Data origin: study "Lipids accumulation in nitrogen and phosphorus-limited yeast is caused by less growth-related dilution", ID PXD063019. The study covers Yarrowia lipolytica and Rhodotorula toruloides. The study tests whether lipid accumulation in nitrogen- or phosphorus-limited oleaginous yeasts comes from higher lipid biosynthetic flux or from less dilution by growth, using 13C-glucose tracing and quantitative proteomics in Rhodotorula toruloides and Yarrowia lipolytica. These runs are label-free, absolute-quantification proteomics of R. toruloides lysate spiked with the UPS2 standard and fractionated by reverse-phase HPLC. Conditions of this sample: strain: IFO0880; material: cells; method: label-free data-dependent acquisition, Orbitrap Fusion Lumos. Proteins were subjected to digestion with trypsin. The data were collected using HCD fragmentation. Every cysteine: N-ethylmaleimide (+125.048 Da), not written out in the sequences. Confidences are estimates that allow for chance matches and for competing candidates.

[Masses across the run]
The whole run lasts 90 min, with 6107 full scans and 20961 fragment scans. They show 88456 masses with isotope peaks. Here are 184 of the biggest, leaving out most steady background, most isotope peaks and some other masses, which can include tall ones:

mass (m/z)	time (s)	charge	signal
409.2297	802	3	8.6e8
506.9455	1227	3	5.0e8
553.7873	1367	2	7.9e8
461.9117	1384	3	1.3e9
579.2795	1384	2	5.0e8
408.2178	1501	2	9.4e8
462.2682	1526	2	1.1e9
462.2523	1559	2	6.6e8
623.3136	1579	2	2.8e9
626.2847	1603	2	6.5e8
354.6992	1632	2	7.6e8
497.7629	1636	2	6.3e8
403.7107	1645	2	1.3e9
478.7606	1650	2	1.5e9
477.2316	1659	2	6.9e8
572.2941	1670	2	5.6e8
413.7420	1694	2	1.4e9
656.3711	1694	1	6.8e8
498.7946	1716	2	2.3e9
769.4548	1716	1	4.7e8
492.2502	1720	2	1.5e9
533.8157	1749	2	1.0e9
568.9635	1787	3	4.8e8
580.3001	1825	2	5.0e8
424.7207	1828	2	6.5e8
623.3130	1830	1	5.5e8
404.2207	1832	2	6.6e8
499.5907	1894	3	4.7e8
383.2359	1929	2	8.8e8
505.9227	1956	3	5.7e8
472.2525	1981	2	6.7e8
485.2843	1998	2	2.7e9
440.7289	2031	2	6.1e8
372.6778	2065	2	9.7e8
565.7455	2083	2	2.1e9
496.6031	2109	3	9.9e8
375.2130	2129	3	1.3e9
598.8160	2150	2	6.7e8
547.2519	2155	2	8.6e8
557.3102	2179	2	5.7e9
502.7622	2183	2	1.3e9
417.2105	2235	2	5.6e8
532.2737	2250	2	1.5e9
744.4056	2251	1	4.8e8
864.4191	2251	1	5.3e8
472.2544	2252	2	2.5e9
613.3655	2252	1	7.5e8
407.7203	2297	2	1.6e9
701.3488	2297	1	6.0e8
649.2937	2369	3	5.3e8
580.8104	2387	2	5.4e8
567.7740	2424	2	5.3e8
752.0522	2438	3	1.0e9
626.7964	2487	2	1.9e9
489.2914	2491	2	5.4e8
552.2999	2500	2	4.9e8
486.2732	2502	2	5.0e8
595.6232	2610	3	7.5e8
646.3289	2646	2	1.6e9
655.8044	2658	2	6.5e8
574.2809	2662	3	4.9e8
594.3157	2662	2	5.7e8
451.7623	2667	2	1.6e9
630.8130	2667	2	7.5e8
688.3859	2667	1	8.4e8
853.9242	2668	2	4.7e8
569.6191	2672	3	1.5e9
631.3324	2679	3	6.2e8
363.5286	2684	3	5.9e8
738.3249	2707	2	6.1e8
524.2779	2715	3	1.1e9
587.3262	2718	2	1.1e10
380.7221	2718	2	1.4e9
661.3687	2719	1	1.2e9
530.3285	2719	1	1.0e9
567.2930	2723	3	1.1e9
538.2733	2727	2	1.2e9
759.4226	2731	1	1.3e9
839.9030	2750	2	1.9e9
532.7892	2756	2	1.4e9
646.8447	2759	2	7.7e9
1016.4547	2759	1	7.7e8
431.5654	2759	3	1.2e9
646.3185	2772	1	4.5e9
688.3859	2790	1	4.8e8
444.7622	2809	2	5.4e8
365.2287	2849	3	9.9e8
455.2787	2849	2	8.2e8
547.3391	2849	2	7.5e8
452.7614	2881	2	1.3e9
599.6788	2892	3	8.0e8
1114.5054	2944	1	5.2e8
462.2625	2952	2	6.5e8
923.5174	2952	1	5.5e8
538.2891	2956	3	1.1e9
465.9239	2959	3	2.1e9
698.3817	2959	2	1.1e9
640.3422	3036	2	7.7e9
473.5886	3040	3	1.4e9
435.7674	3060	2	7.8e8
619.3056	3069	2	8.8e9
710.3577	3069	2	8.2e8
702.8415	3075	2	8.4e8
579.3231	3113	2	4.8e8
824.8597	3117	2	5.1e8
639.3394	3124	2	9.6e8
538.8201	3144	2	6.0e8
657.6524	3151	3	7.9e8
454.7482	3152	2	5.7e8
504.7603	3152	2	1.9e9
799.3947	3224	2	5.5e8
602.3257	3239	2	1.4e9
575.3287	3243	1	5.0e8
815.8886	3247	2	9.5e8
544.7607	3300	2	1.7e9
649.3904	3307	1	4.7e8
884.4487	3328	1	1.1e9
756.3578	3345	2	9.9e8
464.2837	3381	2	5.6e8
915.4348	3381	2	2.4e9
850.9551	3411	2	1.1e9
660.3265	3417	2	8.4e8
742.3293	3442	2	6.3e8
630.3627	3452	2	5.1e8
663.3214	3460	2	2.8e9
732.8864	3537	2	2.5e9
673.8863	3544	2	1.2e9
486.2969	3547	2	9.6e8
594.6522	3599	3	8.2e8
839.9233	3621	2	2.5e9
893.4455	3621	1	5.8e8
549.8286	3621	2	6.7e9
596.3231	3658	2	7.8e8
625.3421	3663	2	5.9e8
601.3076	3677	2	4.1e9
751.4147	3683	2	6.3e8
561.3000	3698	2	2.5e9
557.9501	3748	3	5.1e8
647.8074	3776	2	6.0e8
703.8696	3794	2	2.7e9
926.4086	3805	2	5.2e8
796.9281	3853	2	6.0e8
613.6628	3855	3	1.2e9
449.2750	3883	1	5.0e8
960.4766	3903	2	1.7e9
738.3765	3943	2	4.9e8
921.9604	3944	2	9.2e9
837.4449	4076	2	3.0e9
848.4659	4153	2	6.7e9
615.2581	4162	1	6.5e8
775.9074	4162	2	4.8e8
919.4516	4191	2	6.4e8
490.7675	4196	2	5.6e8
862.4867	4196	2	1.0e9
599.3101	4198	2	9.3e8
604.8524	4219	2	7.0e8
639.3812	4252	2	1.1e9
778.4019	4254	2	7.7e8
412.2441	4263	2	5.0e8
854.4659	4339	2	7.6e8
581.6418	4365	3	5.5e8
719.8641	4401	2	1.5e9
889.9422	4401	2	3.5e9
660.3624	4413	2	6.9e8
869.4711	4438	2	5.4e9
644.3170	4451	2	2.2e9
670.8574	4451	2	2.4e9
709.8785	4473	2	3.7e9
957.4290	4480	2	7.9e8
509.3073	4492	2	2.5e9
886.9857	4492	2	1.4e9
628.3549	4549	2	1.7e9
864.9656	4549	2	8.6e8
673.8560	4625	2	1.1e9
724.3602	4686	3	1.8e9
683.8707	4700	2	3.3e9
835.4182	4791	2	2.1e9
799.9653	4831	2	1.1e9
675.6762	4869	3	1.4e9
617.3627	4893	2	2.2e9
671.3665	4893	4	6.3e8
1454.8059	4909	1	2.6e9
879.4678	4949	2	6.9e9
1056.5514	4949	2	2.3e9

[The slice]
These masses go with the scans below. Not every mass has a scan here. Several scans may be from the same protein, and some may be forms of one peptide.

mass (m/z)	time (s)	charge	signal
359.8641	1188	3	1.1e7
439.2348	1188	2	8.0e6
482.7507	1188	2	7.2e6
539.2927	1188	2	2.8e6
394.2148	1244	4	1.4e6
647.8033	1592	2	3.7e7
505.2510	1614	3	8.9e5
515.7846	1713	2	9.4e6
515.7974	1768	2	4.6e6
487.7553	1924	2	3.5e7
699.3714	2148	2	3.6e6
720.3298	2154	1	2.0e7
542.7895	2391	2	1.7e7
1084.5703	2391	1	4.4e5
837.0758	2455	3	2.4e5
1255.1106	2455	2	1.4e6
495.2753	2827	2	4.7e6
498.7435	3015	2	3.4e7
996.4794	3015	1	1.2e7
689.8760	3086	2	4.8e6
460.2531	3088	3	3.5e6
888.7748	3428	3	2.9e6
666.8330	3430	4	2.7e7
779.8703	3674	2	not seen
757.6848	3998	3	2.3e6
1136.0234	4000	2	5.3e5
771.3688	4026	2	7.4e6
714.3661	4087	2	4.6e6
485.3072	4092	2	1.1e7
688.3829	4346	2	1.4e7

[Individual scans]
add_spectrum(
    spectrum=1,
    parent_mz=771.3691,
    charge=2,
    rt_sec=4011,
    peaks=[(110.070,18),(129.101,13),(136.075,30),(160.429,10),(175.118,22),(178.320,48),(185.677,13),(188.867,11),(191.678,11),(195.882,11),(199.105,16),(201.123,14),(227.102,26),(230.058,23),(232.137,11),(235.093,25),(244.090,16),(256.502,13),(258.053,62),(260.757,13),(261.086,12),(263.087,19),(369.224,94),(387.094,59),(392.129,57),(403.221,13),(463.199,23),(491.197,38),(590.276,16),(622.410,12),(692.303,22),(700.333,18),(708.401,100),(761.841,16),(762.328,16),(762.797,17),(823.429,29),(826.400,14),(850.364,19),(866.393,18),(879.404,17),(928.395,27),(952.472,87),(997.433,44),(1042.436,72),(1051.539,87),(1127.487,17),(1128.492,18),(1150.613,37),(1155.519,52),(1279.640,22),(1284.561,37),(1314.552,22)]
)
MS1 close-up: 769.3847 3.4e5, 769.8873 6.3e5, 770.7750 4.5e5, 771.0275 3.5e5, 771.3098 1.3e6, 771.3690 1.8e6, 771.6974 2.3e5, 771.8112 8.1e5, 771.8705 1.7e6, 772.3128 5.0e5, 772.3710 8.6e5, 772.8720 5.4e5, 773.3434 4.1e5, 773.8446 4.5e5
Fragment ions: y1 +R 175.12; y3 +PP 369.22; y6 +PLE 708.40; y7 +D 823.43; y8 +E 952.47; y9 +V 1051.54; y10 +V 1150.61; y11 +E 1279.64; b2 +MM 263.09; b3 +E 392.13; b4 +V 491.20; a2 235.09; a4 463.20; EP-CO internal 199.11; EP internal 227.10
Proposed sequence: MMEVVEDPLEPPR
Estimated probability: 99%
Lower-ranked matches: none found

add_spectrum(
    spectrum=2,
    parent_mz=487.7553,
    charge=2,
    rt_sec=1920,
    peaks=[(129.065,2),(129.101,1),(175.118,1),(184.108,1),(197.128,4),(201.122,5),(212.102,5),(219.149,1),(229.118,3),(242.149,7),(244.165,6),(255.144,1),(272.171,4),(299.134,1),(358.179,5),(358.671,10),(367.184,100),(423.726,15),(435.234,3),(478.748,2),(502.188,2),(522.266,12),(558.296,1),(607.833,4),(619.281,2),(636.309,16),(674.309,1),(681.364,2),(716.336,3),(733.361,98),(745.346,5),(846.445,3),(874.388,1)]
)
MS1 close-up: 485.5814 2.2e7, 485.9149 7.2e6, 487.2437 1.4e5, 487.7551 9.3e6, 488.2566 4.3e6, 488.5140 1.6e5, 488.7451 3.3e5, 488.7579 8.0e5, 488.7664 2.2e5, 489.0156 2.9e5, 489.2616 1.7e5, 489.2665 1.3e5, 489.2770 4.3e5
Fragment ions: y1 +R 175.12; y2 +P 272.17; y3 +Y 435.23; y4 +S 522.27; y5 +N 636.31; y6 +P 733.36; y6²⁺ 367.18; y7 +L 846.45; y7²⁺ 423.73; b2 +GA 129.07; b3 +L 242.15; y2-NH3 255.14; y5-NH3 619.28; y6-NH3 716.34; y6-H2O²⁺ 358.18; y6-NH3²⁺ 358.67; parent-H2O²⁺ 478.75; PN-CO internal 184.11; PN internal 212.10; PNS internal 299.13
Proposed sequence: GALPNSYPR
Estimated probability: 99%
Lower-ranked matches: none found

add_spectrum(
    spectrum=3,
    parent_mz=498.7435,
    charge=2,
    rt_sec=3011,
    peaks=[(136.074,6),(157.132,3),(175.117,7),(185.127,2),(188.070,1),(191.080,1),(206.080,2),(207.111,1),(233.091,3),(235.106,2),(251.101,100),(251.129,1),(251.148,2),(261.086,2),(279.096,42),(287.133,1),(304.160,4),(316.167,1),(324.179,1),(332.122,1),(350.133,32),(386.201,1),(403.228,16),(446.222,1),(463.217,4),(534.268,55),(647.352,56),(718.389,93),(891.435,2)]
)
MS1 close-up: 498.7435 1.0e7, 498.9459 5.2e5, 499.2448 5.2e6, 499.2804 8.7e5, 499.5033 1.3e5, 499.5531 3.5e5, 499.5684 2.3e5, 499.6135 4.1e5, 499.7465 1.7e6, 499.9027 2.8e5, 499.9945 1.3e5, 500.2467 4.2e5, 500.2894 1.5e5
Fragment ions: y1 +R 175.12; y2 +E 304.16; y3 +V 403.23; y4 +M 534.27; y5 +L 647.35; y5²⁺ 324.18; y6 +A 718.39; b2 +DY 279.10; b3 +A 350.13; b4 +L 463.22; y2-NH3 287.13; y3-NH3 386.20; b2-H2O 261.09; b3-H2O 332.12; a2 251.10; AL-CO internal 157.13; AL internal 185.13; YA-CO internal 207.11; YA internal 235.11; ALM internal 316.17; Y immonium 136.07
Proposed sequence: DYALMVER
Estimated probability: 99%
Lower-ranked matches: none found

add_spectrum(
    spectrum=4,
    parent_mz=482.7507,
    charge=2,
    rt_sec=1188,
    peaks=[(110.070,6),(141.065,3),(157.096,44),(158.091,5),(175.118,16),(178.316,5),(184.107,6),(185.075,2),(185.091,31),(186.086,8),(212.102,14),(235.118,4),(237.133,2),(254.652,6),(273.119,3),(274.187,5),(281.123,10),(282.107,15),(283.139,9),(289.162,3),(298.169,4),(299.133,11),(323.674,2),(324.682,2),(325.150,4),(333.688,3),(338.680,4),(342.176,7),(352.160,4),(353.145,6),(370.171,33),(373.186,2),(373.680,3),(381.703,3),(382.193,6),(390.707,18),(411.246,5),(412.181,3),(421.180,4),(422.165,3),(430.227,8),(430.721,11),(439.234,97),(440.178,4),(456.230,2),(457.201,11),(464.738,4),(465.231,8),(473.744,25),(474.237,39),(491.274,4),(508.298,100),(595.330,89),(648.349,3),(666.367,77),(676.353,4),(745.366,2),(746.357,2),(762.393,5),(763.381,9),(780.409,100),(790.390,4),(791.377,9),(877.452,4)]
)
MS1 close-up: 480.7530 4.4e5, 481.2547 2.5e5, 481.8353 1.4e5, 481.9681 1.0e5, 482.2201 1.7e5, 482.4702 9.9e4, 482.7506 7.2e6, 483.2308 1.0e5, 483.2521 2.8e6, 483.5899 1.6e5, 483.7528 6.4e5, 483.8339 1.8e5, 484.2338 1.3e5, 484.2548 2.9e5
Fragment ions: y1 +R 175.12; y2 +V 274.19; y3 +H 411.25; y4 +P 508.30; y4²⁺ 254.65; y5 +S 595.33; y5²⁺ 298.17; y6 +A 666.37; y6²⁺ 333.69; y7 +N 780.41; y7²⁺ 390.71; y8 +P 877.45; y8²⁺ 439.23; b2 +SP 185.09; b3 +N 299.13; b4 +A 370.17; b5 +S 457.20; b8 +PHV 790.39; y1-NH3 158.09; y4-NH3 491.27; y5-H2O²⁺ 289.16; y6-H2O 648.35; y6-H2O²⁺ 324.68; y7-H2O 762.39; y7-NH3 763.38; y7-H2O²⁺ 381.70; y7-NH3²⁺ 382.19; y8-H2O²⁺ 430.23; y8-NH3²⁺ 430.72; b3-H2O 281.12; b3-NH3 282.11; b4-H2O 352.16; b4-NH3 353.15; b5-NH3 440.18; a2 157.10; a4 342.18; parent-H2O²⁺ 473.74; parent-NH3²⁺ 474.24; PN-CO internal 184.11; NA internal 186.09; PN internal 212.10; PH internal 235.12; HV internal 237.13; NAS internal 273.12; PNA internal 283.14; H immonium 110.07
Proposed sequence: SPNASPHVR
Estimated probability: 99%
Lower-ranked matches: none found

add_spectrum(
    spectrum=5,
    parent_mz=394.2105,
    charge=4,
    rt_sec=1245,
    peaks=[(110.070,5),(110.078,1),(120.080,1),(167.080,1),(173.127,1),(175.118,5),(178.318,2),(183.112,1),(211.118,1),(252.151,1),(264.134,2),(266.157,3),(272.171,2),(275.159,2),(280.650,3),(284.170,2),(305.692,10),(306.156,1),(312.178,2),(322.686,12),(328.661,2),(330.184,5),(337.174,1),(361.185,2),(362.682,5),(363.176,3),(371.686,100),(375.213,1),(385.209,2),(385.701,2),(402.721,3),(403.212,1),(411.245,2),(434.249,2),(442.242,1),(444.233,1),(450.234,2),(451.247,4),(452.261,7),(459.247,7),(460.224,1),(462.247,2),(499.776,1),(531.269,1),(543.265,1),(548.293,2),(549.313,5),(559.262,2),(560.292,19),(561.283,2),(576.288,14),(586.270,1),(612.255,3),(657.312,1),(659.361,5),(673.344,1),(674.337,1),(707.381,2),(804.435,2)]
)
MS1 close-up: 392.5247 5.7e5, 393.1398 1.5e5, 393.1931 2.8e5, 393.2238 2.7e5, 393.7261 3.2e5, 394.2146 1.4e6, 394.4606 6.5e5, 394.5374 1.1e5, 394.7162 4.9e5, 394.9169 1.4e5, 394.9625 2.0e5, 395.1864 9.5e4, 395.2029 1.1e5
Fragment ions: y2 +HK 284.17; y4 +PA 452.26; y5 +P 549.31; y5²⁺ 275.16; y7 +SA 707.38; y8 +P 804.44; y8²⁺ 402.72; y9²⁺ +P 451.25; y10²⁺ +P 499.78; b3 +ARF 375.21; b4 +S 462.25; b5 +N 576.29; b6 +P 673.34; b6²⁺ 337.17; b7²⁺ +P 385.70; y4-H2O 434.25; y9-H2O²⁺ 442.24; b2-NH3 211.12; b4-H2O 444.23; b5-NH3 559.26; b6-NH3²⁺ 328.66; a5 548.29; PAH internal 306.16; PPPSA internal 450.23; H immonium 110.07; F immonium 120.08
Proposed sequence: ARFSNPPPSAPPAHK
Estimated probability: 99%
Lower-ranked matches: none found

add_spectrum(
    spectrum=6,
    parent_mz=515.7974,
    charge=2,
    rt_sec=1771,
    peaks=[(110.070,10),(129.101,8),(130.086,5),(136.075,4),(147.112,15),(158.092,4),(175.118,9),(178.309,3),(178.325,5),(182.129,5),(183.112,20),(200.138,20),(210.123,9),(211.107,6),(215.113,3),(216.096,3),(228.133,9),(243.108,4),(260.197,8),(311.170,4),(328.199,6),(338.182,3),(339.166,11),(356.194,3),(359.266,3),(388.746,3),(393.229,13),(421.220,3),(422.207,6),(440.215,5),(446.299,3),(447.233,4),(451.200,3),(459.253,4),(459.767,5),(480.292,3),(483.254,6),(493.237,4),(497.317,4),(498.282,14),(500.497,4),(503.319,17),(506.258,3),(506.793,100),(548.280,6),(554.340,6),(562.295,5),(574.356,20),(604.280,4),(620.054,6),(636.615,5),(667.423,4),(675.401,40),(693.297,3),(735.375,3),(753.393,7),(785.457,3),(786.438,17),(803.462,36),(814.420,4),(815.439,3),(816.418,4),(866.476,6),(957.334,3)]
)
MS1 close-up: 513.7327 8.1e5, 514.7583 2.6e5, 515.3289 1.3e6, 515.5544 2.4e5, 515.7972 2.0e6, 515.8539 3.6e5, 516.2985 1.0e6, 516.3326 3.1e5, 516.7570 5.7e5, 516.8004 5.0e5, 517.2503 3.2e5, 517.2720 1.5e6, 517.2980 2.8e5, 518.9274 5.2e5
Fragment ions: y1 +K 147.11; y2 +L 260.20; y3 +V 359.27; y4 +S 446.30; y5 +G 503.32; y6 +A 574.36; y7 +T 675.40; y8 +Q 803.46; b2 +QV 228.13; b3 +Q 356.19; y1-H2O 129.10; y1-NH3 130.09; y8-H2O 785.46; y8-NH3 786.44; y8-H2O²⁺ 393.23; b2-H2O 210.12; b2-NH3 211.11; b3-H2O 338.18; b3-NH3 339.17; b4-NH3 440.22; b8-H2O 753.39; b9-H2O 866.48; a2 200.14; a3 328.20; parent-H2O²⁺ 506.79; AGS internal 216.10
Proposed sequence: QVQTAGSVLK
Estimated probability: 99%
Lower-ranked matches: none found

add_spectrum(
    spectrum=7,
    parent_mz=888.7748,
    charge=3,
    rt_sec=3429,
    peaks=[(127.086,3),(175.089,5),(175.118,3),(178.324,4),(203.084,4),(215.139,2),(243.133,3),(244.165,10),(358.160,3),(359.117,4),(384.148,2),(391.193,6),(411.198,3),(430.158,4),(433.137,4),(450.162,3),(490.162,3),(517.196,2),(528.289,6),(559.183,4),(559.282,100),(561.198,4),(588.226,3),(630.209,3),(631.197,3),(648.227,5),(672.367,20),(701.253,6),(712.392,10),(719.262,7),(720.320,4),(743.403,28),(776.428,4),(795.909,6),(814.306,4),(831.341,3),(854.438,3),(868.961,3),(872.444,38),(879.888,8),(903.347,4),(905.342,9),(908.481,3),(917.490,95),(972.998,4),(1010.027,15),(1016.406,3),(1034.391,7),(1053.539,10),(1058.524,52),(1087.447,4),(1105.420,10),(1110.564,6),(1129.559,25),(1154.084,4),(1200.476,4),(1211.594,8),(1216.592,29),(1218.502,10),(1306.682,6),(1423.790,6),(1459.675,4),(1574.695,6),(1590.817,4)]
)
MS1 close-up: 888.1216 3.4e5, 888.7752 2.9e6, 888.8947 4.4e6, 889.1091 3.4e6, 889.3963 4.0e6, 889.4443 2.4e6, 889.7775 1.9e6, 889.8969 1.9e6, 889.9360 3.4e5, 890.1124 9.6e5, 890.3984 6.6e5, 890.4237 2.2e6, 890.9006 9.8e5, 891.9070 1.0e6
Fragment ions: y2 +PK 244.17; y4 +FH 528.29; y12 1423.79; y12²⁺ 712.39; y13²⁺ +Q 776.43; y15²⁺ +GQ 868.96; y16²⁺ +P 917.49; y18²⁺ +GQ 1010.03; y19²⁺ +S 1053.54; y20²⁺ +N 1110.56; y21²⁺ +S 1154.08; y22²⁺ +D 1211.59; b2 +IE 243.13; b3 +D 358.16; b8 831.34; y16-H2O²⁺ 908.48; y17-NH3²⁺ 973.00; a2 215.14; QPGQ internal 411.20
Proposed sequence: IEDSNSGQPGQQPFLAVRPDFHPK
Estimated probability: 90%
Lower-ranked matches: none found
Probable second peptide in the scan: AMDDQSAWEALPASER/2 at m/z 888.89, with y1 175.12; b2 203.08; y3 391.19; b4 433.14; y5 559.28; b5 561.20; b6 648.23; y6 672.37; b7 719.26; y7 743.40; y8 872.44; b8 905.34; b9 1034.39; y9 1058.52; b10 1105.42; y10 1129.56; y11 1216.59; b11 1218.50; y13 1459.68; y14 1574.70

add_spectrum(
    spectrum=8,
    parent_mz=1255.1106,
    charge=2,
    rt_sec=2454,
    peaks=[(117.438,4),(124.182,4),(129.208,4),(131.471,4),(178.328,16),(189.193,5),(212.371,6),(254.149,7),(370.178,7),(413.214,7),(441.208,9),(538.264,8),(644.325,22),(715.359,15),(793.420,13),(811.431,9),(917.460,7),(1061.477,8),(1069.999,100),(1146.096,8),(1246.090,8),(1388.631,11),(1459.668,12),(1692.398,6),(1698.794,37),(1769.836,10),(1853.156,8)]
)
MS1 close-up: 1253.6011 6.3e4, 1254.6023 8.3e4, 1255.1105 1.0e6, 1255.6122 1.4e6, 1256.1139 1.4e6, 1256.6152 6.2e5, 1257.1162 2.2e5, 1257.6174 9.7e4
Fragment ions: y6 644.33; y7 +A 715.36; y11 1061.48; y16 1388.63; y17 +A 1459.67; y20 +PAA 1698.79; y21 +A 1769.84; y26²⁺ 1070.00; b10 811.43; b3-H2O 254.15; b10-H2O 793.42; PSGGAA internal 441.21
Proposed sequence: LASVPSGGAAPAAAGGAAAGSSDAPAAEEK
Estimated probability: 90%
Lower-ranked matches: none found

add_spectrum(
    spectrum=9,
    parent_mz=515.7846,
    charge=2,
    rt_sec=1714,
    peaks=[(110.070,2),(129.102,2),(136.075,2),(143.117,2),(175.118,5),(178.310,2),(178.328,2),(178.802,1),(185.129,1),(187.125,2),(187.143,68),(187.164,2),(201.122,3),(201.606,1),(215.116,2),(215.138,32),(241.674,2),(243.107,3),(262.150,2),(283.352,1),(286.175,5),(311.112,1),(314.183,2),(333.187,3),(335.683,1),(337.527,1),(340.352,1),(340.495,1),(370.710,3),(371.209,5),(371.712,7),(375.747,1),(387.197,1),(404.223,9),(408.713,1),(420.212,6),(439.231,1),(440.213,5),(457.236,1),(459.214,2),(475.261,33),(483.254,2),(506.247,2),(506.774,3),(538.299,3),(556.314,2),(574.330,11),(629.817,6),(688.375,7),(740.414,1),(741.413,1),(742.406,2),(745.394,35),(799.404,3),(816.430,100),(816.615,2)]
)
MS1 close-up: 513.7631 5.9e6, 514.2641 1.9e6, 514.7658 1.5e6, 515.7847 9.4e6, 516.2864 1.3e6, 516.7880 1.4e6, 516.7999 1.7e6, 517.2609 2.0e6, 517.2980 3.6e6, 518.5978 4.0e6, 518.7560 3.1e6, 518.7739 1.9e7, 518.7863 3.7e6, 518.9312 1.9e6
Fragment ions: y1 +R 175.12; y2 +S 262.15; y3 +A 333.19; y4 +A 404.22; y5 +A 475.26; y6 +V 574.33; y7 +N 688.38; y8 +G 745.39; y9 +A 816.43; y9²⁺ 408.71; b2 +TL 215.14; b3 +A 286.18; b5 +GN 457.24; b6 +V 556.31; y4-NH3 387.20; y7-H2O²⁺ 335.68; y9-NH3 799.40; b5-H2O 439.23; b5-NH3 440.21; b6-H2O 538.30; a2 187.14; parent-H2O²⁺ 506.77; LA internal 185.13; AGN internal 243.11
Proposed sequence: TLAGNVAAASR
Estimated probability: 99%
Lower-ranked matches: none found

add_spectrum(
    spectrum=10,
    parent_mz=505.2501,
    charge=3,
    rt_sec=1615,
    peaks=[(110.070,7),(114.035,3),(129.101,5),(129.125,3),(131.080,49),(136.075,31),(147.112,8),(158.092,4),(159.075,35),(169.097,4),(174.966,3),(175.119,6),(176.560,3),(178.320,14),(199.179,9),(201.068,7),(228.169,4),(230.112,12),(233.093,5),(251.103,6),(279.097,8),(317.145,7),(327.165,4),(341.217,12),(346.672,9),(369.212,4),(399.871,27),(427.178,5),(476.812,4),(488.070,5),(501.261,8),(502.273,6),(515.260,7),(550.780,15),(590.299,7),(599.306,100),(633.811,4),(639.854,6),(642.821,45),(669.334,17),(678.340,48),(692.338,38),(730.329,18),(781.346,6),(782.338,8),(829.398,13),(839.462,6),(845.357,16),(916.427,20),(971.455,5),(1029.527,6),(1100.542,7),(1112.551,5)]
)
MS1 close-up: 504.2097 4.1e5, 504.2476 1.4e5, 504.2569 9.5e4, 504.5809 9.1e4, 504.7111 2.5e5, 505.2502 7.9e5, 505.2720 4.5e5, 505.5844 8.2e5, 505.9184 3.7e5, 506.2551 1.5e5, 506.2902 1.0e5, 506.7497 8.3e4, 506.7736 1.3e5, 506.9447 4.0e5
Fragment ions: y1 +R 175.12; y5 692.34; y5²⁺ 346.67; y6 +H 829.40; y7 +S 916.43; y8²⁺ +L 515.26; y9 +A 1100.54; y9²⁺ 550.78; y10²⁺ +P 599.31; y11²⁺ +S 642.82; y12²⁺ +A 678.34; b2 +SA 159.08; b3 +A 230.11; b4 +S 317.15; y1-NH3 158.09; y10-H2O²⁺ 590.30; y11-H2O²⁺ 633.81; y12-H2O²⁺ 669.33; a2 131.08; PA internal 169.10; AASP internal 327.17; SPAL internal 369.21; H immonium 110.07; Y immonium 136.08
Proposed sequence: SAASPALSHPQYER
Estimated probability: 99%
Lower-ranked matches: none found

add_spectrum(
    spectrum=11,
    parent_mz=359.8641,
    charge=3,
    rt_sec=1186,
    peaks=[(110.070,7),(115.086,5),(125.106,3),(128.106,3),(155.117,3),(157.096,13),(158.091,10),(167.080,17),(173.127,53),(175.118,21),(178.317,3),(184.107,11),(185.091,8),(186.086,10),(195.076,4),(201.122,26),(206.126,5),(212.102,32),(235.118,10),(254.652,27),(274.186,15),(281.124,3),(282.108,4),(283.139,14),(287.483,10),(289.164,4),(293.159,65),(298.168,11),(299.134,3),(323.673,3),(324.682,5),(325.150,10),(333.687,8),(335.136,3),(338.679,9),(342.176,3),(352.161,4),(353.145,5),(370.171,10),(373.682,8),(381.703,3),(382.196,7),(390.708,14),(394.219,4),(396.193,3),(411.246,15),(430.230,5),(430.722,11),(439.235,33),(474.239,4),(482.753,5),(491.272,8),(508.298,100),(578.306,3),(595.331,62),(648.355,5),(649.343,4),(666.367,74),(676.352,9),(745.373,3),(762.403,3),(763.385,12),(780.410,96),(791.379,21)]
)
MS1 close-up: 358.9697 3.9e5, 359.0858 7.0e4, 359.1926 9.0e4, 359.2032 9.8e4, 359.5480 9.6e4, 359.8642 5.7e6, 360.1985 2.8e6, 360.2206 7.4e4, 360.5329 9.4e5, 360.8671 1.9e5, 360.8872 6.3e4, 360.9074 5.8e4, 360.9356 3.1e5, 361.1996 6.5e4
Compared with scan 4, the neutral mass is about 113.08 Da heavier. The two peak together, so the shorter may have broken off the longer in the ion source. The peaks in common include that scan's y4²⁺, y5, y5²⁺, y6, y6²⁺, y7, y7²⁺ and y8²⁺.
Fragment ions: y1 +R 175.12; y2 +V 274.19; y3 +H 411.25; y3²⁺ 206.13; y4 +P 508.30; y4²⁺ 254.65; y5 +S 595.33; y5²⁺ 298.17; y6 +A 666.37; y6²⁺ 333.69; y7 +N 780.41; y7²⁺ 390.71; y8²⁺ +P 439.24; y8³⁺ 293.16; y9²⁺ +S 482.75; b2 +IS 201.12; y1-NH3 158.09; y3-NH3 394.22; y4-NH3 491.27; y5-NH3 578.31; y5-H2O²⁺ 289.16; y6-H2O 648.36; y6-H2O²⁺ 324.68; y7-H2O 762.40; y7-NH3 763.39; y7-H2O²⁺ 381.70; y7-NH3²⁺ 382.20; y8-H2O²⁺ 430.23; y8-NH3²⁺ 430.72; y9-NH3²⁺ 474.24; a2 173.13; SP-CO internal 157.10; SP-H2O internal 167.08; PN-CO internal 184.11; SP internal 185.09; NA internal 186.09; PN internal 212.10; PH internal 235.12; SPN-H2O internal 281.12; PNA internal 283.14; SPN internal 299.13; SPNA internal 370.17; H immonium 110.07
Proposed sequence: ISPNASPHVR
Estimated probability: 99%
Lower-ranked matches: none found

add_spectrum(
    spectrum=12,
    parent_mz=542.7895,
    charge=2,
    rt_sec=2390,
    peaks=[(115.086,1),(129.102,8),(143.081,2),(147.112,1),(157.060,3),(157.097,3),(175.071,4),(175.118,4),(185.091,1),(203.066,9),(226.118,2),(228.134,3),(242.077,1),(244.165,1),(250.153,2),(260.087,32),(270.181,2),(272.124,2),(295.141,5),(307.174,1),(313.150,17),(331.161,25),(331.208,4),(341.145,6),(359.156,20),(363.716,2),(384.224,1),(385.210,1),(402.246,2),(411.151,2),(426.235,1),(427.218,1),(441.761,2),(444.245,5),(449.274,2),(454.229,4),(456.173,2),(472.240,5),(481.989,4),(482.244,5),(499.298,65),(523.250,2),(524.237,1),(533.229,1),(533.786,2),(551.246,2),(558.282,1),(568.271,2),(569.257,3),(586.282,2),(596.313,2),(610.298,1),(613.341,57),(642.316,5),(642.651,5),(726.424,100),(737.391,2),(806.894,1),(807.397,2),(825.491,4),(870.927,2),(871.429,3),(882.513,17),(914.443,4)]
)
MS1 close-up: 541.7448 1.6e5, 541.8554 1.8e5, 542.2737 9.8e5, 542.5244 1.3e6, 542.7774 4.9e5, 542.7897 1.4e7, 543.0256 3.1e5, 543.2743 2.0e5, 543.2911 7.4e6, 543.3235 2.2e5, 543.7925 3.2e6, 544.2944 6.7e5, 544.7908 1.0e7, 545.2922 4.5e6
Fragment ions: y1 +R 175.12; y3 +GV 331.21; y4 +A 402.25; y5 +P 499.30; y5²⁺ 250.15; y6 +N 613.34; y6²⁺ 307.17; y7 +L 726.42; y7²⁺ 363.72; y8 +V 825.49; y9 +G 882.51; y9²⁺ 441.76; b2 +SD 203.07; b3 +G 260.09; b4 +V 359.16; b5 +L 472.24; b6 +N 586.28; y6-NH3 596.31; b3-H2O 242.08; b4-H2O 341.15; b5-H2O 454.23; b6-H2O 568.27; b6-NH3 569.26; a2 175.07; a4 331.16; a5 444.25; parent-H2O²⁺ 533.79; GV-CO internal 129.10; GV internal 157.10; PAG internal 226.12; LN internal 228.13; GVL internal 270.18; DGV internal 272.12; GVLN internal 384.22; DGVL internal 385.21
Proposed sequence: SDGVLNPAGVR
Estimated probability: 99%
Lower-ranked matches: none found

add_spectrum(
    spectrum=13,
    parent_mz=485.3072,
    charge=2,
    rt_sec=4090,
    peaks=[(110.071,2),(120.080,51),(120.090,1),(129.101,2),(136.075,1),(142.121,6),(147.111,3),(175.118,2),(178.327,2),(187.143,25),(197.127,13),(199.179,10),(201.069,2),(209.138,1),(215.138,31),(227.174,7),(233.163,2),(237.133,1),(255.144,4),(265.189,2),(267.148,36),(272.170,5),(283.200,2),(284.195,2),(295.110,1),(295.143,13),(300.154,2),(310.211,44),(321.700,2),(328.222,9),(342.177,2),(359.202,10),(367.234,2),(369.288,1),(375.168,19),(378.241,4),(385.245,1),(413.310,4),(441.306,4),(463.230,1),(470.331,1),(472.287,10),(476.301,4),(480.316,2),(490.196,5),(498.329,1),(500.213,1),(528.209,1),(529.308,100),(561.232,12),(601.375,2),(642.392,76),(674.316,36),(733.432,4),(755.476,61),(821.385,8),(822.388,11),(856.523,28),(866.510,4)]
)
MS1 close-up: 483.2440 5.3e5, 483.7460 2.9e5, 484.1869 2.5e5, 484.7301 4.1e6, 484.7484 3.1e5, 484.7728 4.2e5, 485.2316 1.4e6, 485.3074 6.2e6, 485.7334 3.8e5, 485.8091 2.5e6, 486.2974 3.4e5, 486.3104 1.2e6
Fragment ions: y1 +R 175.12; y2 +P 272.17; y3 +S 359.20; y4 +L 472.29; y5 +G 529.31; y6 +L 642.39; y6²⁺ 321.70; y7 +I 755.48; y7²⁺ 378.24; y8 +T 856.52; b2 +IT 215.14; b3 +I 328.22; b4 +L 441.31; b5 +G 498.33; y2-NH3 255.14; y3-NH3 342.18; b2-H2O 197.13; b3-H2O 310.21; b5-H2O 480.32; a2 187.14; a4 413.31; a5 470.33; parent-H2O²⁺ 476.30; IL-CO internal 199.18; IL internal 227.17; ILG internal 284.20; TILG internal 385.25
Proposed sequence: ITILGLSPR
Estimated probability: 99%
Lower-ranked matches: none found
Probable second peptide in the scan: FFLADCK/2 at m/z 484.73, with y1 147.11; b2 295.14; y2 375.17; y3 490.20; y4 561.23; y5 674.32; y6 821.39

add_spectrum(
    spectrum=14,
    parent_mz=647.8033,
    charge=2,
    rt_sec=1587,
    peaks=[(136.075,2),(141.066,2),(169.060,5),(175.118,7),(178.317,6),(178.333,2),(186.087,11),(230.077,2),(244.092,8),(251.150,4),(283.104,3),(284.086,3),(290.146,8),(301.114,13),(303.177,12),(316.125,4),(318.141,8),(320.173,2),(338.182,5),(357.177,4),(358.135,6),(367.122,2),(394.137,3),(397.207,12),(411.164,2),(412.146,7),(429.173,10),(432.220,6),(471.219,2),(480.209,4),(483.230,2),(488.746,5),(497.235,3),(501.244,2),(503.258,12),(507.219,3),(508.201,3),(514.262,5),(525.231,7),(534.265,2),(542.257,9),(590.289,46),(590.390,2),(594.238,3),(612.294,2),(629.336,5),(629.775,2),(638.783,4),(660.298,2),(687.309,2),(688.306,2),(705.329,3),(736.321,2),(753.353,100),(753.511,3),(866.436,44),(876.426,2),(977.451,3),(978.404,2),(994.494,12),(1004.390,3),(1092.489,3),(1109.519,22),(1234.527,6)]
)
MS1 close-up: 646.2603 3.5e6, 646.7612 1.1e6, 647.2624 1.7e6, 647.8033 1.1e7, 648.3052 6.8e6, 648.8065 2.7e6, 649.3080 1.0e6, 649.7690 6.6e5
Fragment ions: y1 +R 175.12; y2 +Q 303.18; y3 +E 432.22; y4 +A 503.26; y5 +S 590.29; y6 +Y 753.35; y7 +L 866.44; y8 +Q 994.49; y9 +D 1109.52; b2 +AN 186.09; b3 +D 301.11; b4 +Q 429.17; b5 +L 542.26; y6-NH3 736.32; y8-H2O²⁺ 488.75; y9-NH3 1092.49; b2-NH3 169.06; b3-H2O 283.10; b3-NH3 284.09; b4-H2O 411.16; b4-NH3 412.15; b5-NH3 525.23; b6-H2O 687.31; a5 514.26; ND internal 230.08; DQ internal 244.09; DQL internal 357.18; NDQ internal 358.14; NDQL internal 471.22; Y immonium 136.08
Proposed sequence: ANDQLYSAEQR
Estimated probability: 99%
Lower-ranked matches: none found

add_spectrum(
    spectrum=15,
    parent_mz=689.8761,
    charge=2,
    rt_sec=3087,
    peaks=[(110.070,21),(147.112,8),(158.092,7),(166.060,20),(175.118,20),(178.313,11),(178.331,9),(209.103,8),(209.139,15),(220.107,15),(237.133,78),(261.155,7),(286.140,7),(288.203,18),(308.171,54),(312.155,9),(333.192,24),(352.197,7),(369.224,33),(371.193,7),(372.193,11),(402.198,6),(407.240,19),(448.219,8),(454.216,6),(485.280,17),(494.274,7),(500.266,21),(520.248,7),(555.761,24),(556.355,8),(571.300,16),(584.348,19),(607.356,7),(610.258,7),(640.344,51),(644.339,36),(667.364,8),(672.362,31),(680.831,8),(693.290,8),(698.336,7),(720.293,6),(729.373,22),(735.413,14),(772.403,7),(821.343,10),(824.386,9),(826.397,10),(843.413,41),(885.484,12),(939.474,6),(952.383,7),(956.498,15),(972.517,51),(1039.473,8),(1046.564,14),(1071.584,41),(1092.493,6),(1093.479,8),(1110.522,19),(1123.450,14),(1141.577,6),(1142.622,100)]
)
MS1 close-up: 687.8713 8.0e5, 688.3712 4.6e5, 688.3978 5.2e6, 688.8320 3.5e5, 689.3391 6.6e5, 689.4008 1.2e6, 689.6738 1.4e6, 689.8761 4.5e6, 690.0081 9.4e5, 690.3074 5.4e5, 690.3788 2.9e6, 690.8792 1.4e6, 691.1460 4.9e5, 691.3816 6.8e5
Fragment ions: y1 +K 147.11; y2 +W 333.19; y3 +D 448.22; y5 +PV 644.34; y6 +Q 772.40; y7 +I 885.48; y8 +S 972.52; y9 +V 1071.58; y10 +A 1142.62; y11²⁺ +H 640.34; b2 +VH 237.13; b3 +A 308.17; b4 +V 407.24; b5 +S 494.27; b6 +I 607.36; b7 +Q 735.41; b10 +PVD 1046.56; a2 209.14; HA internal 209.10; PVD internal 312.16; H immonium 110.07
Proposed sequence: VHAVSIQPVDWK
Estimated probability: 99%
Lower-ranked matches: none found

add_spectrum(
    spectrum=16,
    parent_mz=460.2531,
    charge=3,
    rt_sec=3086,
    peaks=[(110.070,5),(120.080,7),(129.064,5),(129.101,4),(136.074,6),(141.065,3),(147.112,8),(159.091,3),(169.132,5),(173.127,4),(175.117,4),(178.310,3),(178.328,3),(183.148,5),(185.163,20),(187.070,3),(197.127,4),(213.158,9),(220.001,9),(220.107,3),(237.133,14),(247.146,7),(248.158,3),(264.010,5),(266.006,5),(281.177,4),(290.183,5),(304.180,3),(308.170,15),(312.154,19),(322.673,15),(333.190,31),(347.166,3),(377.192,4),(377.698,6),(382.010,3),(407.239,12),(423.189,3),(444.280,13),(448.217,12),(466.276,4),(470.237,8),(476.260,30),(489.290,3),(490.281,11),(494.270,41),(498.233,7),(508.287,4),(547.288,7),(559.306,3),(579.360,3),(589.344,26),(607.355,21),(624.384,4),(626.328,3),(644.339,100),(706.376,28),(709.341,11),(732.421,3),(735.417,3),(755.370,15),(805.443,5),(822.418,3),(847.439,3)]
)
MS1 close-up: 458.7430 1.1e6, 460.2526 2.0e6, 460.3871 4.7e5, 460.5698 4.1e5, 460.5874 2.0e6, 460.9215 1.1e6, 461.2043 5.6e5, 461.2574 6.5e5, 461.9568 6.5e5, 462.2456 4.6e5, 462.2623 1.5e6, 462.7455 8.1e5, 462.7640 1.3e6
Same neutral mass as scan 15, at another charge and at about the same time. The peaks in common include that scan's b4, b5, b6, b7, y1, y2, y3 and y5.
Fragment ions: y1 +K 147.11; y2 +W 333.19; y3 +D 448.22; y4 +V 547.29; y5 +P 644.34; y5²⁺ 322.67; b2 +VH 237.13; b3 +A 308.17; b4 +V 407.24; b5 +S 494.27; b6 +I 607.36; b6²⁺ 304.18; b7 +Q 735.42; y1-H2O 129.10; y5-H2O 626.33; y6-NH3 755.37; y6-H2O²⁺ 377.70; b5-H2O 476.26; b6-H2O 589.34; a5 466.28; a6 579.36; PV-CO internal 169.13; PV internal 197.13; PVD internal 312.15; PVDW internal 498.23; H immonium 110.07; W immonium 159.09
Proposed sequence: VHAVSIQPVDWK
Estimated probability: 99%
Lower-ranked matches: none found

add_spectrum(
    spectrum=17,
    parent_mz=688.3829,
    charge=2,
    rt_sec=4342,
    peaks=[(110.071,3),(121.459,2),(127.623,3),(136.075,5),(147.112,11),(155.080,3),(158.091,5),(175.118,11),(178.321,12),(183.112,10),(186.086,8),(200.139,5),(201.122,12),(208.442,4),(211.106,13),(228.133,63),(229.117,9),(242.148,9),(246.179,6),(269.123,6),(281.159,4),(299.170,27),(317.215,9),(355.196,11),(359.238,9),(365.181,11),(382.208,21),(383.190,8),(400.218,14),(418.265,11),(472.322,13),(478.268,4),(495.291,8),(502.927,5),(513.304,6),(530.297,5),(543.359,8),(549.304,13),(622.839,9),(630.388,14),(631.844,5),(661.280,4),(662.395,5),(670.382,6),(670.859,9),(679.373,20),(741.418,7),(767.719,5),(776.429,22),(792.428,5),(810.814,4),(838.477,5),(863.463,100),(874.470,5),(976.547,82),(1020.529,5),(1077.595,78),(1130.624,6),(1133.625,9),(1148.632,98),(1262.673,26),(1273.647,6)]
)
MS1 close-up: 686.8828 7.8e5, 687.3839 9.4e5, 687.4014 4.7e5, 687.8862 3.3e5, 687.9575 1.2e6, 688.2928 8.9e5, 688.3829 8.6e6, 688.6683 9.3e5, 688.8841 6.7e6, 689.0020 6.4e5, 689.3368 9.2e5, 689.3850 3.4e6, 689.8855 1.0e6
Fragment ions: y1 +K 147.11; y2 +V 246.18; y3 +A 317.22; y4 +T 418.27; y5 +M 549.30; y6 +L 662.40; y7 +N 776.43; y8 +S 863.46; y9 +L 976.55; y10 +T 1077.60; y11 +A 1148.63; y12 +N 1262.67; y12²⁺ 631.84; b2 +IN 228.13; b3 +A 299.17; b4 +T 400.22; b5 +L 513.30; y10-H2O²⁺ 530.30; y11-H2O 1130.62; y12-H2O²⁺ 622.84; b2-NH3 211.11; b3-H2O 281.16; b4-H2O 382.21; b4-NH3 383.19; b5-H2O 495.29; a2 200.14; parent-H2O²⁺ 679.37; NA-CO internal 158.09; LS-H2O internal 183.11; NA internal 186.09; LS internal 201.12
Proposed sequence: INATLSNLMTAVK
Estimated probability: 99%
Lower-ranked matches: none found

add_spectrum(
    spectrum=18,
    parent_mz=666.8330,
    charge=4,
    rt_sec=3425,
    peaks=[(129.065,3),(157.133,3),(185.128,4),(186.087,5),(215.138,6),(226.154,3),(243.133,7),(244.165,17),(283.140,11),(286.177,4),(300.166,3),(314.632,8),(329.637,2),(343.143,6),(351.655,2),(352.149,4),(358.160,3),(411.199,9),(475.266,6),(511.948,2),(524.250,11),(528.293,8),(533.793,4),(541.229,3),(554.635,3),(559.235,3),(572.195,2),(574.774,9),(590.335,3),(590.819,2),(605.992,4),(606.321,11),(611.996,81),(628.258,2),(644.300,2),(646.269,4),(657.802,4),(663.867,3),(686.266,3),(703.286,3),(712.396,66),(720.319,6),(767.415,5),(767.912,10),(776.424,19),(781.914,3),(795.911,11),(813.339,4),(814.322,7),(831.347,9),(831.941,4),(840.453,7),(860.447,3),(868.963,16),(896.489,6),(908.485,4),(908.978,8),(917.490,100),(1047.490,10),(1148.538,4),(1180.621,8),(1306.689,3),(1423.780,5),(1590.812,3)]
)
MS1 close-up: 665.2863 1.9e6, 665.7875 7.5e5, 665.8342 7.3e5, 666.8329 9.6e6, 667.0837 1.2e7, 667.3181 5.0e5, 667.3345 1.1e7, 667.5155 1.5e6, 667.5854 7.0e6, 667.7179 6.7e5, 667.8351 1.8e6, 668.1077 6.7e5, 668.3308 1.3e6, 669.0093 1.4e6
Same neutral mass as scan 7, at another charge and at about the same time. The peaks in common include scan 7's b8, y2, y4, y12, y12²⁺, y13²⁺, y15²⁺ and y16²⁺.
Fragment ions: y2 +PK 244.17; y4 +FH 528.29; y9²⁺ 533.79; y10²⁺ +L 590.34; y11²⁺ +F 663.87; y12 +P 1423.78; y12²⁺ 712.40; y12³⁺ 475.27; y13²⁺ +Q 776.42; y14²⁺ +Q 840.45; y15²⁺ +G 868.96; y16²⁺ +P 917.49; y16³⁺ 612.00; b2 +IE 243.13; b3 +D 358.16; b5 +SN 559.24; b6 +S 646.27; b7 +G 703.29; b8 +Q 831.35; y2-H2O 226.15; y13-H2O²⁺ 767.42; y13-NH3²⁺ 767.91; y14-NH3²⁺ 831.94; y15-NH3²⁺ 860.45; y16-H2O²⁺ 908.49; y16-NH3²⁺ 908.98; b5-H2O 541.23; b6-H2O 628.26; b7-NH3 686.27; b8-H2O 813.34; b8-NH3 814.32; a2 215.14; LA-CO internal 157.13; LA internal 185.13; GQ internal 186.09; GQP internal 283.14; QPGQ internal 411.20
Proposed sequence: IEDSNSGQPGQQPFLAVRPDFHPK
Estimated probability: 99%
Lower-ranked matches: none found

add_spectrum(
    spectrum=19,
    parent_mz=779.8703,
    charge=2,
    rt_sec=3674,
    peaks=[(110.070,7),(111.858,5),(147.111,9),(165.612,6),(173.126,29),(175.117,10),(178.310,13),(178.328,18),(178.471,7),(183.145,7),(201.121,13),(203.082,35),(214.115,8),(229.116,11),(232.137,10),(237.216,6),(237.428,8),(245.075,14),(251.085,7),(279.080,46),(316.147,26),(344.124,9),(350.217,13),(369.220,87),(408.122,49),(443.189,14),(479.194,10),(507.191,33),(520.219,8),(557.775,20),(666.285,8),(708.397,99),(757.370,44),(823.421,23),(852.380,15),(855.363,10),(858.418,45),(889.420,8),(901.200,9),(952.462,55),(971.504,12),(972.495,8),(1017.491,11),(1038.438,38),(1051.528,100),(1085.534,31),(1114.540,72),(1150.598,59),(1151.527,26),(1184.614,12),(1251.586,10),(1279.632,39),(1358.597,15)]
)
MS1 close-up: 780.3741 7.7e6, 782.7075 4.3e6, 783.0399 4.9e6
Fragment ions: y1 +R 175.12; y3 +PP 369.22; y6 +PLE 708.40; y7 +D 823.42; y8 +E 952.46; y9 +V 1051.53; y10 +V 1150.60; y11 +E 1279.63; b2 +MM(ox) 279.08; b3 +E 408.12; b4 +V 507.19; b3-CH4SO 344.12; b4-CH4SO 443.19; a2 251.09; a4 479.19; EV-CO internal 201.12; EV internal 229.12; ED internal 245.08
Proposed sequence: MM(ox)EVVEDPLEPPR at M+1
Estimated probability: 50%
Lower-ranked matches: M(ox)MEVVEDPLEPPR at M+1 (50%)
The peaks do not settle the modification site.

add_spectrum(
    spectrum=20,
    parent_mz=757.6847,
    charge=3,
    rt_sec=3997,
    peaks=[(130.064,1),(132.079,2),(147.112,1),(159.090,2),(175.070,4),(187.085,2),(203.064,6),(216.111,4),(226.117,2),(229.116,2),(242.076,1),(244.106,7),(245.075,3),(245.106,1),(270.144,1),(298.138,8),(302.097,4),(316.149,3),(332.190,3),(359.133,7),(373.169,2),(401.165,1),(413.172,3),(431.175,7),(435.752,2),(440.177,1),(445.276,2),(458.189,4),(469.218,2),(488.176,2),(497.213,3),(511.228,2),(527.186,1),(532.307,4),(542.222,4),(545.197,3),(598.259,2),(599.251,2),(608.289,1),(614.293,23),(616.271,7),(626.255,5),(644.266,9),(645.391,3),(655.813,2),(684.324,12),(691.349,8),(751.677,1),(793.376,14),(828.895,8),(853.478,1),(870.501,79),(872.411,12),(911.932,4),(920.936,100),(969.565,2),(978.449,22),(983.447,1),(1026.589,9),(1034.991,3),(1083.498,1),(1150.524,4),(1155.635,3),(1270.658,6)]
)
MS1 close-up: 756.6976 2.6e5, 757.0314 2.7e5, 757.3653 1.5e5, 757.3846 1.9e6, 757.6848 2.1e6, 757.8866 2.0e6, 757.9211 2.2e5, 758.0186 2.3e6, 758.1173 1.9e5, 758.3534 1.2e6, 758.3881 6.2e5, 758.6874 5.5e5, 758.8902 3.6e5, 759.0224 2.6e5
Fragment ions: y7 691.35; y13²⁺ 655.81; y14²⁺ +G 684.32; y16²⁺ +AF 793.38; y17²⁺ +A 828.90; y18²⁺ +S 872.41; y19²⁺ +P 920.94; y20²⁺ +D 978.45; y21²⁺ +L 1034.99; b2 +DS 203.06; b3 +L 316.15; b4 +D 431.18; y19-H2O²⁺ 911.93; b3-H2O 298.14; a2 175.07; parent-H2O³⁺ 751.68; LD internal 229.12
Proposed sequence: DSLDPSAAFGGGSFRN(deam)GGPSFAR
Estimated probability: 85%
Lower-ranked matches: none found

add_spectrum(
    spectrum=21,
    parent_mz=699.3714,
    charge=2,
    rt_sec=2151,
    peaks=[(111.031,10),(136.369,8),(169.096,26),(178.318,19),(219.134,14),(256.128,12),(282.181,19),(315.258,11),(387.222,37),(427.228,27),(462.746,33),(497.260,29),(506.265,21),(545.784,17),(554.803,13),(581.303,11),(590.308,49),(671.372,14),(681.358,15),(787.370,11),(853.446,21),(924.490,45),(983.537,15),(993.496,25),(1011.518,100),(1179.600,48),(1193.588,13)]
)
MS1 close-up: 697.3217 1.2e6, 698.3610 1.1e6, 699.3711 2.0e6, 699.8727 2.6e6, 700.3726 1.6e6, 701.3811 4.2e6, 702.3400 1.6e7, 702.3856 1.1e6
Fragment ions: y2 +LS 219.13; y4 +PA 387.22; b9 853.45; b9²⁺ 427.23; b10 +A 924.49; b10²⁺ 462.75; b11 +S 1011.52; b11²⁺ 506.27; b13 +PA 1179.60; b13²⁺ 590.31; b11-H2O 993.50; b11-H2O²⁺ 497.26; b12-H2O²⁺ 545.78; b13-H2O²⁺ 581.30; AP internal 169.10; ASP internal 256.13; PAL internal 282.18
Proposed sequence: RAPTPTSAAASPALS
Estimated probability: 85%
Lower-ranked matches: none found

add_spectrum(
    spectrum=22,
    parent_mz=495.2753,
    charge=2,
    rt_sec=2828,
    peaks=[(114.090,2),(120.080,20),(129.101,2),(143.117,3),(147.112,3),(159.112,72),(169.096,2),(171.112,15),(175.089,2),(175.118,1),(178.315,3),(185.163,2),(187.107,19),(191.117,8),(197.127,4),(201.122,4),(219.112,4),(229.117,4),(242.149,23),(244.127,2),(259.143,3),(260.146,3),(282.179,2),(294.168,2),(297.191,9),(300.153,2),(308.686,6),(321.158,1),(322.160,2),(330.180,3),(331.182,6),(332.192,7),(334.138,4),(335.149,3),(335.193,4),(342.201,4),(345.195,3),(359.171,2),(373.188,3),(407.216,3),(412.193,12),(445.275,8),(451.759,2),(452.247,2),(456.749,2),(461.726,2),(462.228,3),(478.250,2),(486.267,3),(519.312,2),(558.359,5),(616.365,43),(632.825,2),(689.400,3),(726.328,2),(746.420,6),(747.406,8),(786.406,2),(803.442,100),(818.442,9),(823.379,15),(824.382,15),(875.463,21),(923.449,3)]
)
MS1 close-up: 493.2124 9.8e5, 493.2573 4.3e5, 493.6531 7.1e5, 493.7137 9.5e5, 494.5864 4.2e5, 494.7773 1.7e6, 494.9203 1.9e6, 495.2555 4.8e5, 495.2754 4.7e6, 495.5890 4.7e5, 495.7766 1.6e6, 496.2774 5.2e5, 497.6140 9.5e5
Fragment ions: y1 +K 147.11; y3 +GQ 332.19; y4 +L 445.28; y5 +I 558.36; y6 +M 689.40; y7 +G 746.42; y8 +G 803.44; y9²⁺ +V 451.76; b2 +SV 187.11; b3 +G 244.13; y1-H2O 129.10; b2-H2O 169.10; a2 159.11; parent-H2O²⁺ 486.27; LG-CO internal 143.12; LG internal 171.11; GGMI internal 359.17
Proposed sequence: SVGGMILGQK
Estimated probability: 99%
Lower-ranked matches: none found

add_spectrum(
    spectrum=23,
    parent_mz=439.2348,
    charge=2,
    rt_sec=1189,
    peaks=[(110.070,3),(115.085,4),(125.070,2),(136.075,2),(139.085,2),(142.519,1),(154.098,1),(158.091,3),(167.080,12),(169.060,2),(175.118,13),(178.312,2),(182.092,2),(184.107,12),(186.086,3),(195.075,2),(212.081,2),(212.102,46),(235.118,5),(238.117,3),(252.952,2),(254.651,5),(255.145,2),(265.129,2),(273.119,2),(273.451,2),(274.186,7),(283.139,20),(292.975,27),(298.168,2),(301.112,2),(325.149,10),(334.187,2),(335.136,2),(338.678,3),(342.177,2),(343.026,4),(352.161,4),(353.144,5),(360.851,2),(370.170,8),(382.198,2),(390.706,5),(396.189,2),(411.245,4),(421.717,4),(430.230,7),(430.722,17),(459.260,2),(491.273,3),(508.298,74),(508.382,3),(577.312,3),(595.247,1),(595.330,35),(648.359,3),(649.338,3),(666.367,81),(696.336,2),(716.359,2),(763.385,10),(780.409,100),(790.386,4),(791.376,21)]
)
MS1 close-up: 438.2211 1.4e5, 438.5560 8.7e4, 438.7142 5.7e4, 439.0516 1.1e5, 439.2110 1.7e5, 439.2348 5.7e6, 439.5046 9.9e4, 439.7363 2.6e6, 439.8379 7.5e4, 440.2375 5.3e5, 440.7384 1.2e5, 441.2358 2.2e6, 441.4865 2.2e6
Against scan 4, the neutral mass is about 87.03 Da lighter. The two peak together, so the shorter may have broken off the longer in the ion source. The peaks in common include scan 4's y3, y4, y4²⁺, y5, y5²⁺, y6, y7 and y7²⁺. Moved by the same mass: that scan's b3 to 212.10 (b2 here), b4 to 283.14 (b3 here), b5 to 370.17 (b4 here).
Fragment ions: y1 +R 175.12; y2 +V 274.19; y3 +H 411.25; y4 +P 508.30; y4²⁺ 254.65; y5 +S 595.33; y5²⁺ 298.17; y6 +A 666.37; y7 +N 780.41; y7²⁺ 390.71; b2 +PN 212.10; b3 +A 283.14; b4 +S 370.17; y1-NH3 158.09; y4-NH3 491.27; y5-H2O 577.31; y6-H2O 648.36; y6-NH3 649.34; y7-NH3 763.39; y7-NH3²⁺ 382.20; b2-NH3 195.08; b3-H2O 265.13; b4-H2O 352.16; b4-NH3 353.14; a2 184.11; a3 255.15; a4 342.18; parent-H2O²⁺ 430.23; parent-NH3²⁺ 430.72; NA internal 186.09; PH internal 235.12; NAS internal 273.12; PHV internal 334.19; H immonium 110.07
Proposed sequence: PNASPHVR
Estimated probability: 99%
Lower-ranked matches: none found

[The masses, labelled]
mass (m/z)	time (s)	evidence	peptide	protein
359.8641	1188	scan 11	ISPNASPHVR	Uncharacterized protein (A0A0K3CJK6)
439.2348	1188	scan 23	PNASPHVR	Uncharacterized protein (A0A0K3CJK6)
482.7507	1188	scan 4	SPNASPHVR	Uncharacterized protein (A0A0K3CJK6)
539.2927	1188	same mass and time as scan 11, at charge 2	ISPNASPHVR	Uncharacterized protein (A0A0K3CJK6)
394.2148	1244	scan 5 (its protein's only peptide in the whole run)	ARFSNPPPSAPPAHK	FGENESH: predicted gene_2.592 protein (A0A0K3CA84) (rests on one peptide)
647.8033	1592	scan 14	ANDQLYSAEQR	Uncharacterized protein (A0A0K3CJK6)
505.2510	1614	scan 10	SAASPALSHPQYER	Cell polarity protein (A0A0K3CK10)
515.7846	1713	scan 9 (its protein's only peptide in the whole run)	TLAGNVAAASR	Chromatin modification-related protein (A0A061B998) (rests on one peptide)
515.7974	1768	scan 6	QVQTAGSVLK	BY PROTMAP: gi|472587676|gb|EMS25172.1| acetoacetate-CoA synthase [Rhodosporidium toruloides NP11] gi|647398732|emb|CDR42925.1| RHTO0S07e05556g1_1 [Rhodosporidium toruloides] (A0A0K3CH44)
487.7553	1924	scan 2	GALPNSYPR	Homoserine kinase (A0A0K3CB67)
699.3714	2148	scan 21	RAPTPTSAAASPALS	Cell polarity protein (A0A0K3CK10)
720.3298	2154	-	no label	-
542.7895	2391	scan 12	SDGVLNPAGVR	BY PROTMAP: gi|472587676|gb|EMS25172.1| acetoacetate-CoA synthase [Rhodosporidium toruloides NP11] gi|647398732|emb|CDR42925.1| RHTO0S07e05556g1_1 [Rhodosporidium toruloides] (A0A0K3CH44)
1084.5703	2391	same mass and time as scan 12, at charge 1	SDGVLNPAGVR	BY PROTMAP: gi|472587676|gb|EMS25172.1| acetoacetate-CoA synthase [Rhodosporidium toruloides NP11] gi|647398732|emb|CDR42925.1| RHTO0S07e05556g1_1 [Rhodosporidium toruloides] (A0A0K3CH44)
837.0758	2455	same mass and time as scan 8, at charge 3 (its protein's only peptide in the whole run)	LASVPSGGAAPAAAGGAAAGSSDAPAAEEK	60S acidic ribosomal protein P2 (A0A371BXV2) (rests on one peptide)
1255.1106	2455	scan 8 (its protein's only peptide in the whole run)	LASVPSGGAAPAAAGGAAAGSSDAPAAEEK	60S acidic ribosomal protein P2 (A0A371BXV2) (rests on one peptide)
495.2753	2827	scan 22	SVGGMILGQK	BY PROTMAP: gi|472587676|gb|EMS25172.1| acetoacetate-CoA synthase [Rhodosporidium toruloides NP11] gi|647398732|emb|CDR42925.1| RHTO0S07e05556g1_1 [Rhodosporidium toruloides] (A0A0K3CH44)
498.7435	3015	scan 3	DYALMVER	Homoserine kinase (A0A0K3CB67)
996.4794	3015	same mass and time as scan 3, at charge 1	DYALMVER	Homoserine kinase (A0A0K3CB67)
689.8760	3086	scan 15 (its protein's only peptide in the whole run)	VHAVSIQPVDWK	BY PROTMAP: gi|472587415|gb|EMS24914.1| zinc-binding oxidoreductase CipB [Rhodosporidium toruloides NP11] gi|647401347|emb|CDR47521.1| RHTO0S14e04742g1_1 [Rhodosporidium toruloides] (A0A0K3CAJ3) (rests on one peptide)
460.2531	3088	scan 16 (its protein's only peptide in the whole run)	VHAVSIQPVDWK	BY PROTMAP: gi|472587415|gb|EMS24914.1| zinc-binding oxidoreductase CipB [Rhodosporidium toruloides NP11] gi|647401347|emb|CDR47521.1| RHTO0S14e04742g1_1 [Rhodosporidium toruloides] (A0A0K3CAJ3) (rests on one peptide)
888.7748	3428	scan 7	IEDSNSGQPGQQPFLAVRPDFHPK	Cell polarity protein (A0A0K3CK10)
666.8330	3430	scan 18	IEDSNSGQPGQQPFLAVRPDFHPK	Cell polarity protein (A0A0K3CK10)
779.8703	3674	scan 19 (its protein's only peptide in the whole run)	MM(ox)EVVEDPLEPPR at M+1 (site uncertain)	Pre-mRNA-processing protein 45 (A0A511KKT8) (rests on one peptide)
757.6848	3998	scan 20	DSLDPSAAFGGGSFRN(deam)GGPSFAR	Cell polarity protein (A0A0K3CK10)
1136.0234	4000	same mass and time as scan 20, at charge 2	DSLDPSAAFGGGSFRN(deam)GGPSFAR	Cell polarity protein (A0A0K3CK10)
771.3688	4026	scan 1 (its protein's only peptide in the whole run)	MMEVVEDPLEPPR	Pre-mRNA-processing protein 45 (A0A511KKT8) (rests on one peptide)
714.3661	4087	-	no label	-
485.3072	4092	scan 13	ITILGLSPR	BY PROTMAP: gi|472587676|gb|EMS25172.1| acetoacetate-CoA synthase [Rhodosporidium toruloides NP11] gi|647398732|emb|CDR42925.1| RHTO0S07e05556g1_1 [Rhodosporidium toruloides] (A0A0K3CH44)
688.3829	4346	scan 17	INATLSNLMTAVK	Cell polarity protein (A0A0K3CK10)

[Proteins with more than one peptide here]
- Scans 2 and 3: 2 peptides of Homoserine kinase (FGENESH: predicted gene_1.247, A0A0K3CB67). These scans cover residues 139-146 and 237-245 of its 376 residues.
- Scans 4, 11, 14 and 23: 4 peptides of Uncharacterized protein (FGENESH: predicted gene_11.211, A0A0K3CJK6). These scans cover residues 37-57 of its 305 residues.
- Scans 6, 12, 13 and 22: 4 peptides of BY PROTMAP: gi|472587676|gb|EMS25172.1| acetoacetate-CoA synthase [Rhodosporidium toruloides NP11] gi|647398732|emb|CDR42925.1| RHTO0S07e05556g1_1 [Rhodosporidium toruloides] (FGENESH: predicted gene_7.163, A0A0K3CH44). These scans cover residues 313-322, 385-393, 416-425 and 554-564 of its 695 residues.
- Scans 7, 10, 17, 18, 20 and 21: 5 peptides of Cell polarity protein (FGENESH: predicted gene_9.219, A0A0K3CK10). These scans cover residues 135-158, 241-255, 657-669, 716-738 and 890-903 of its 1111 residues.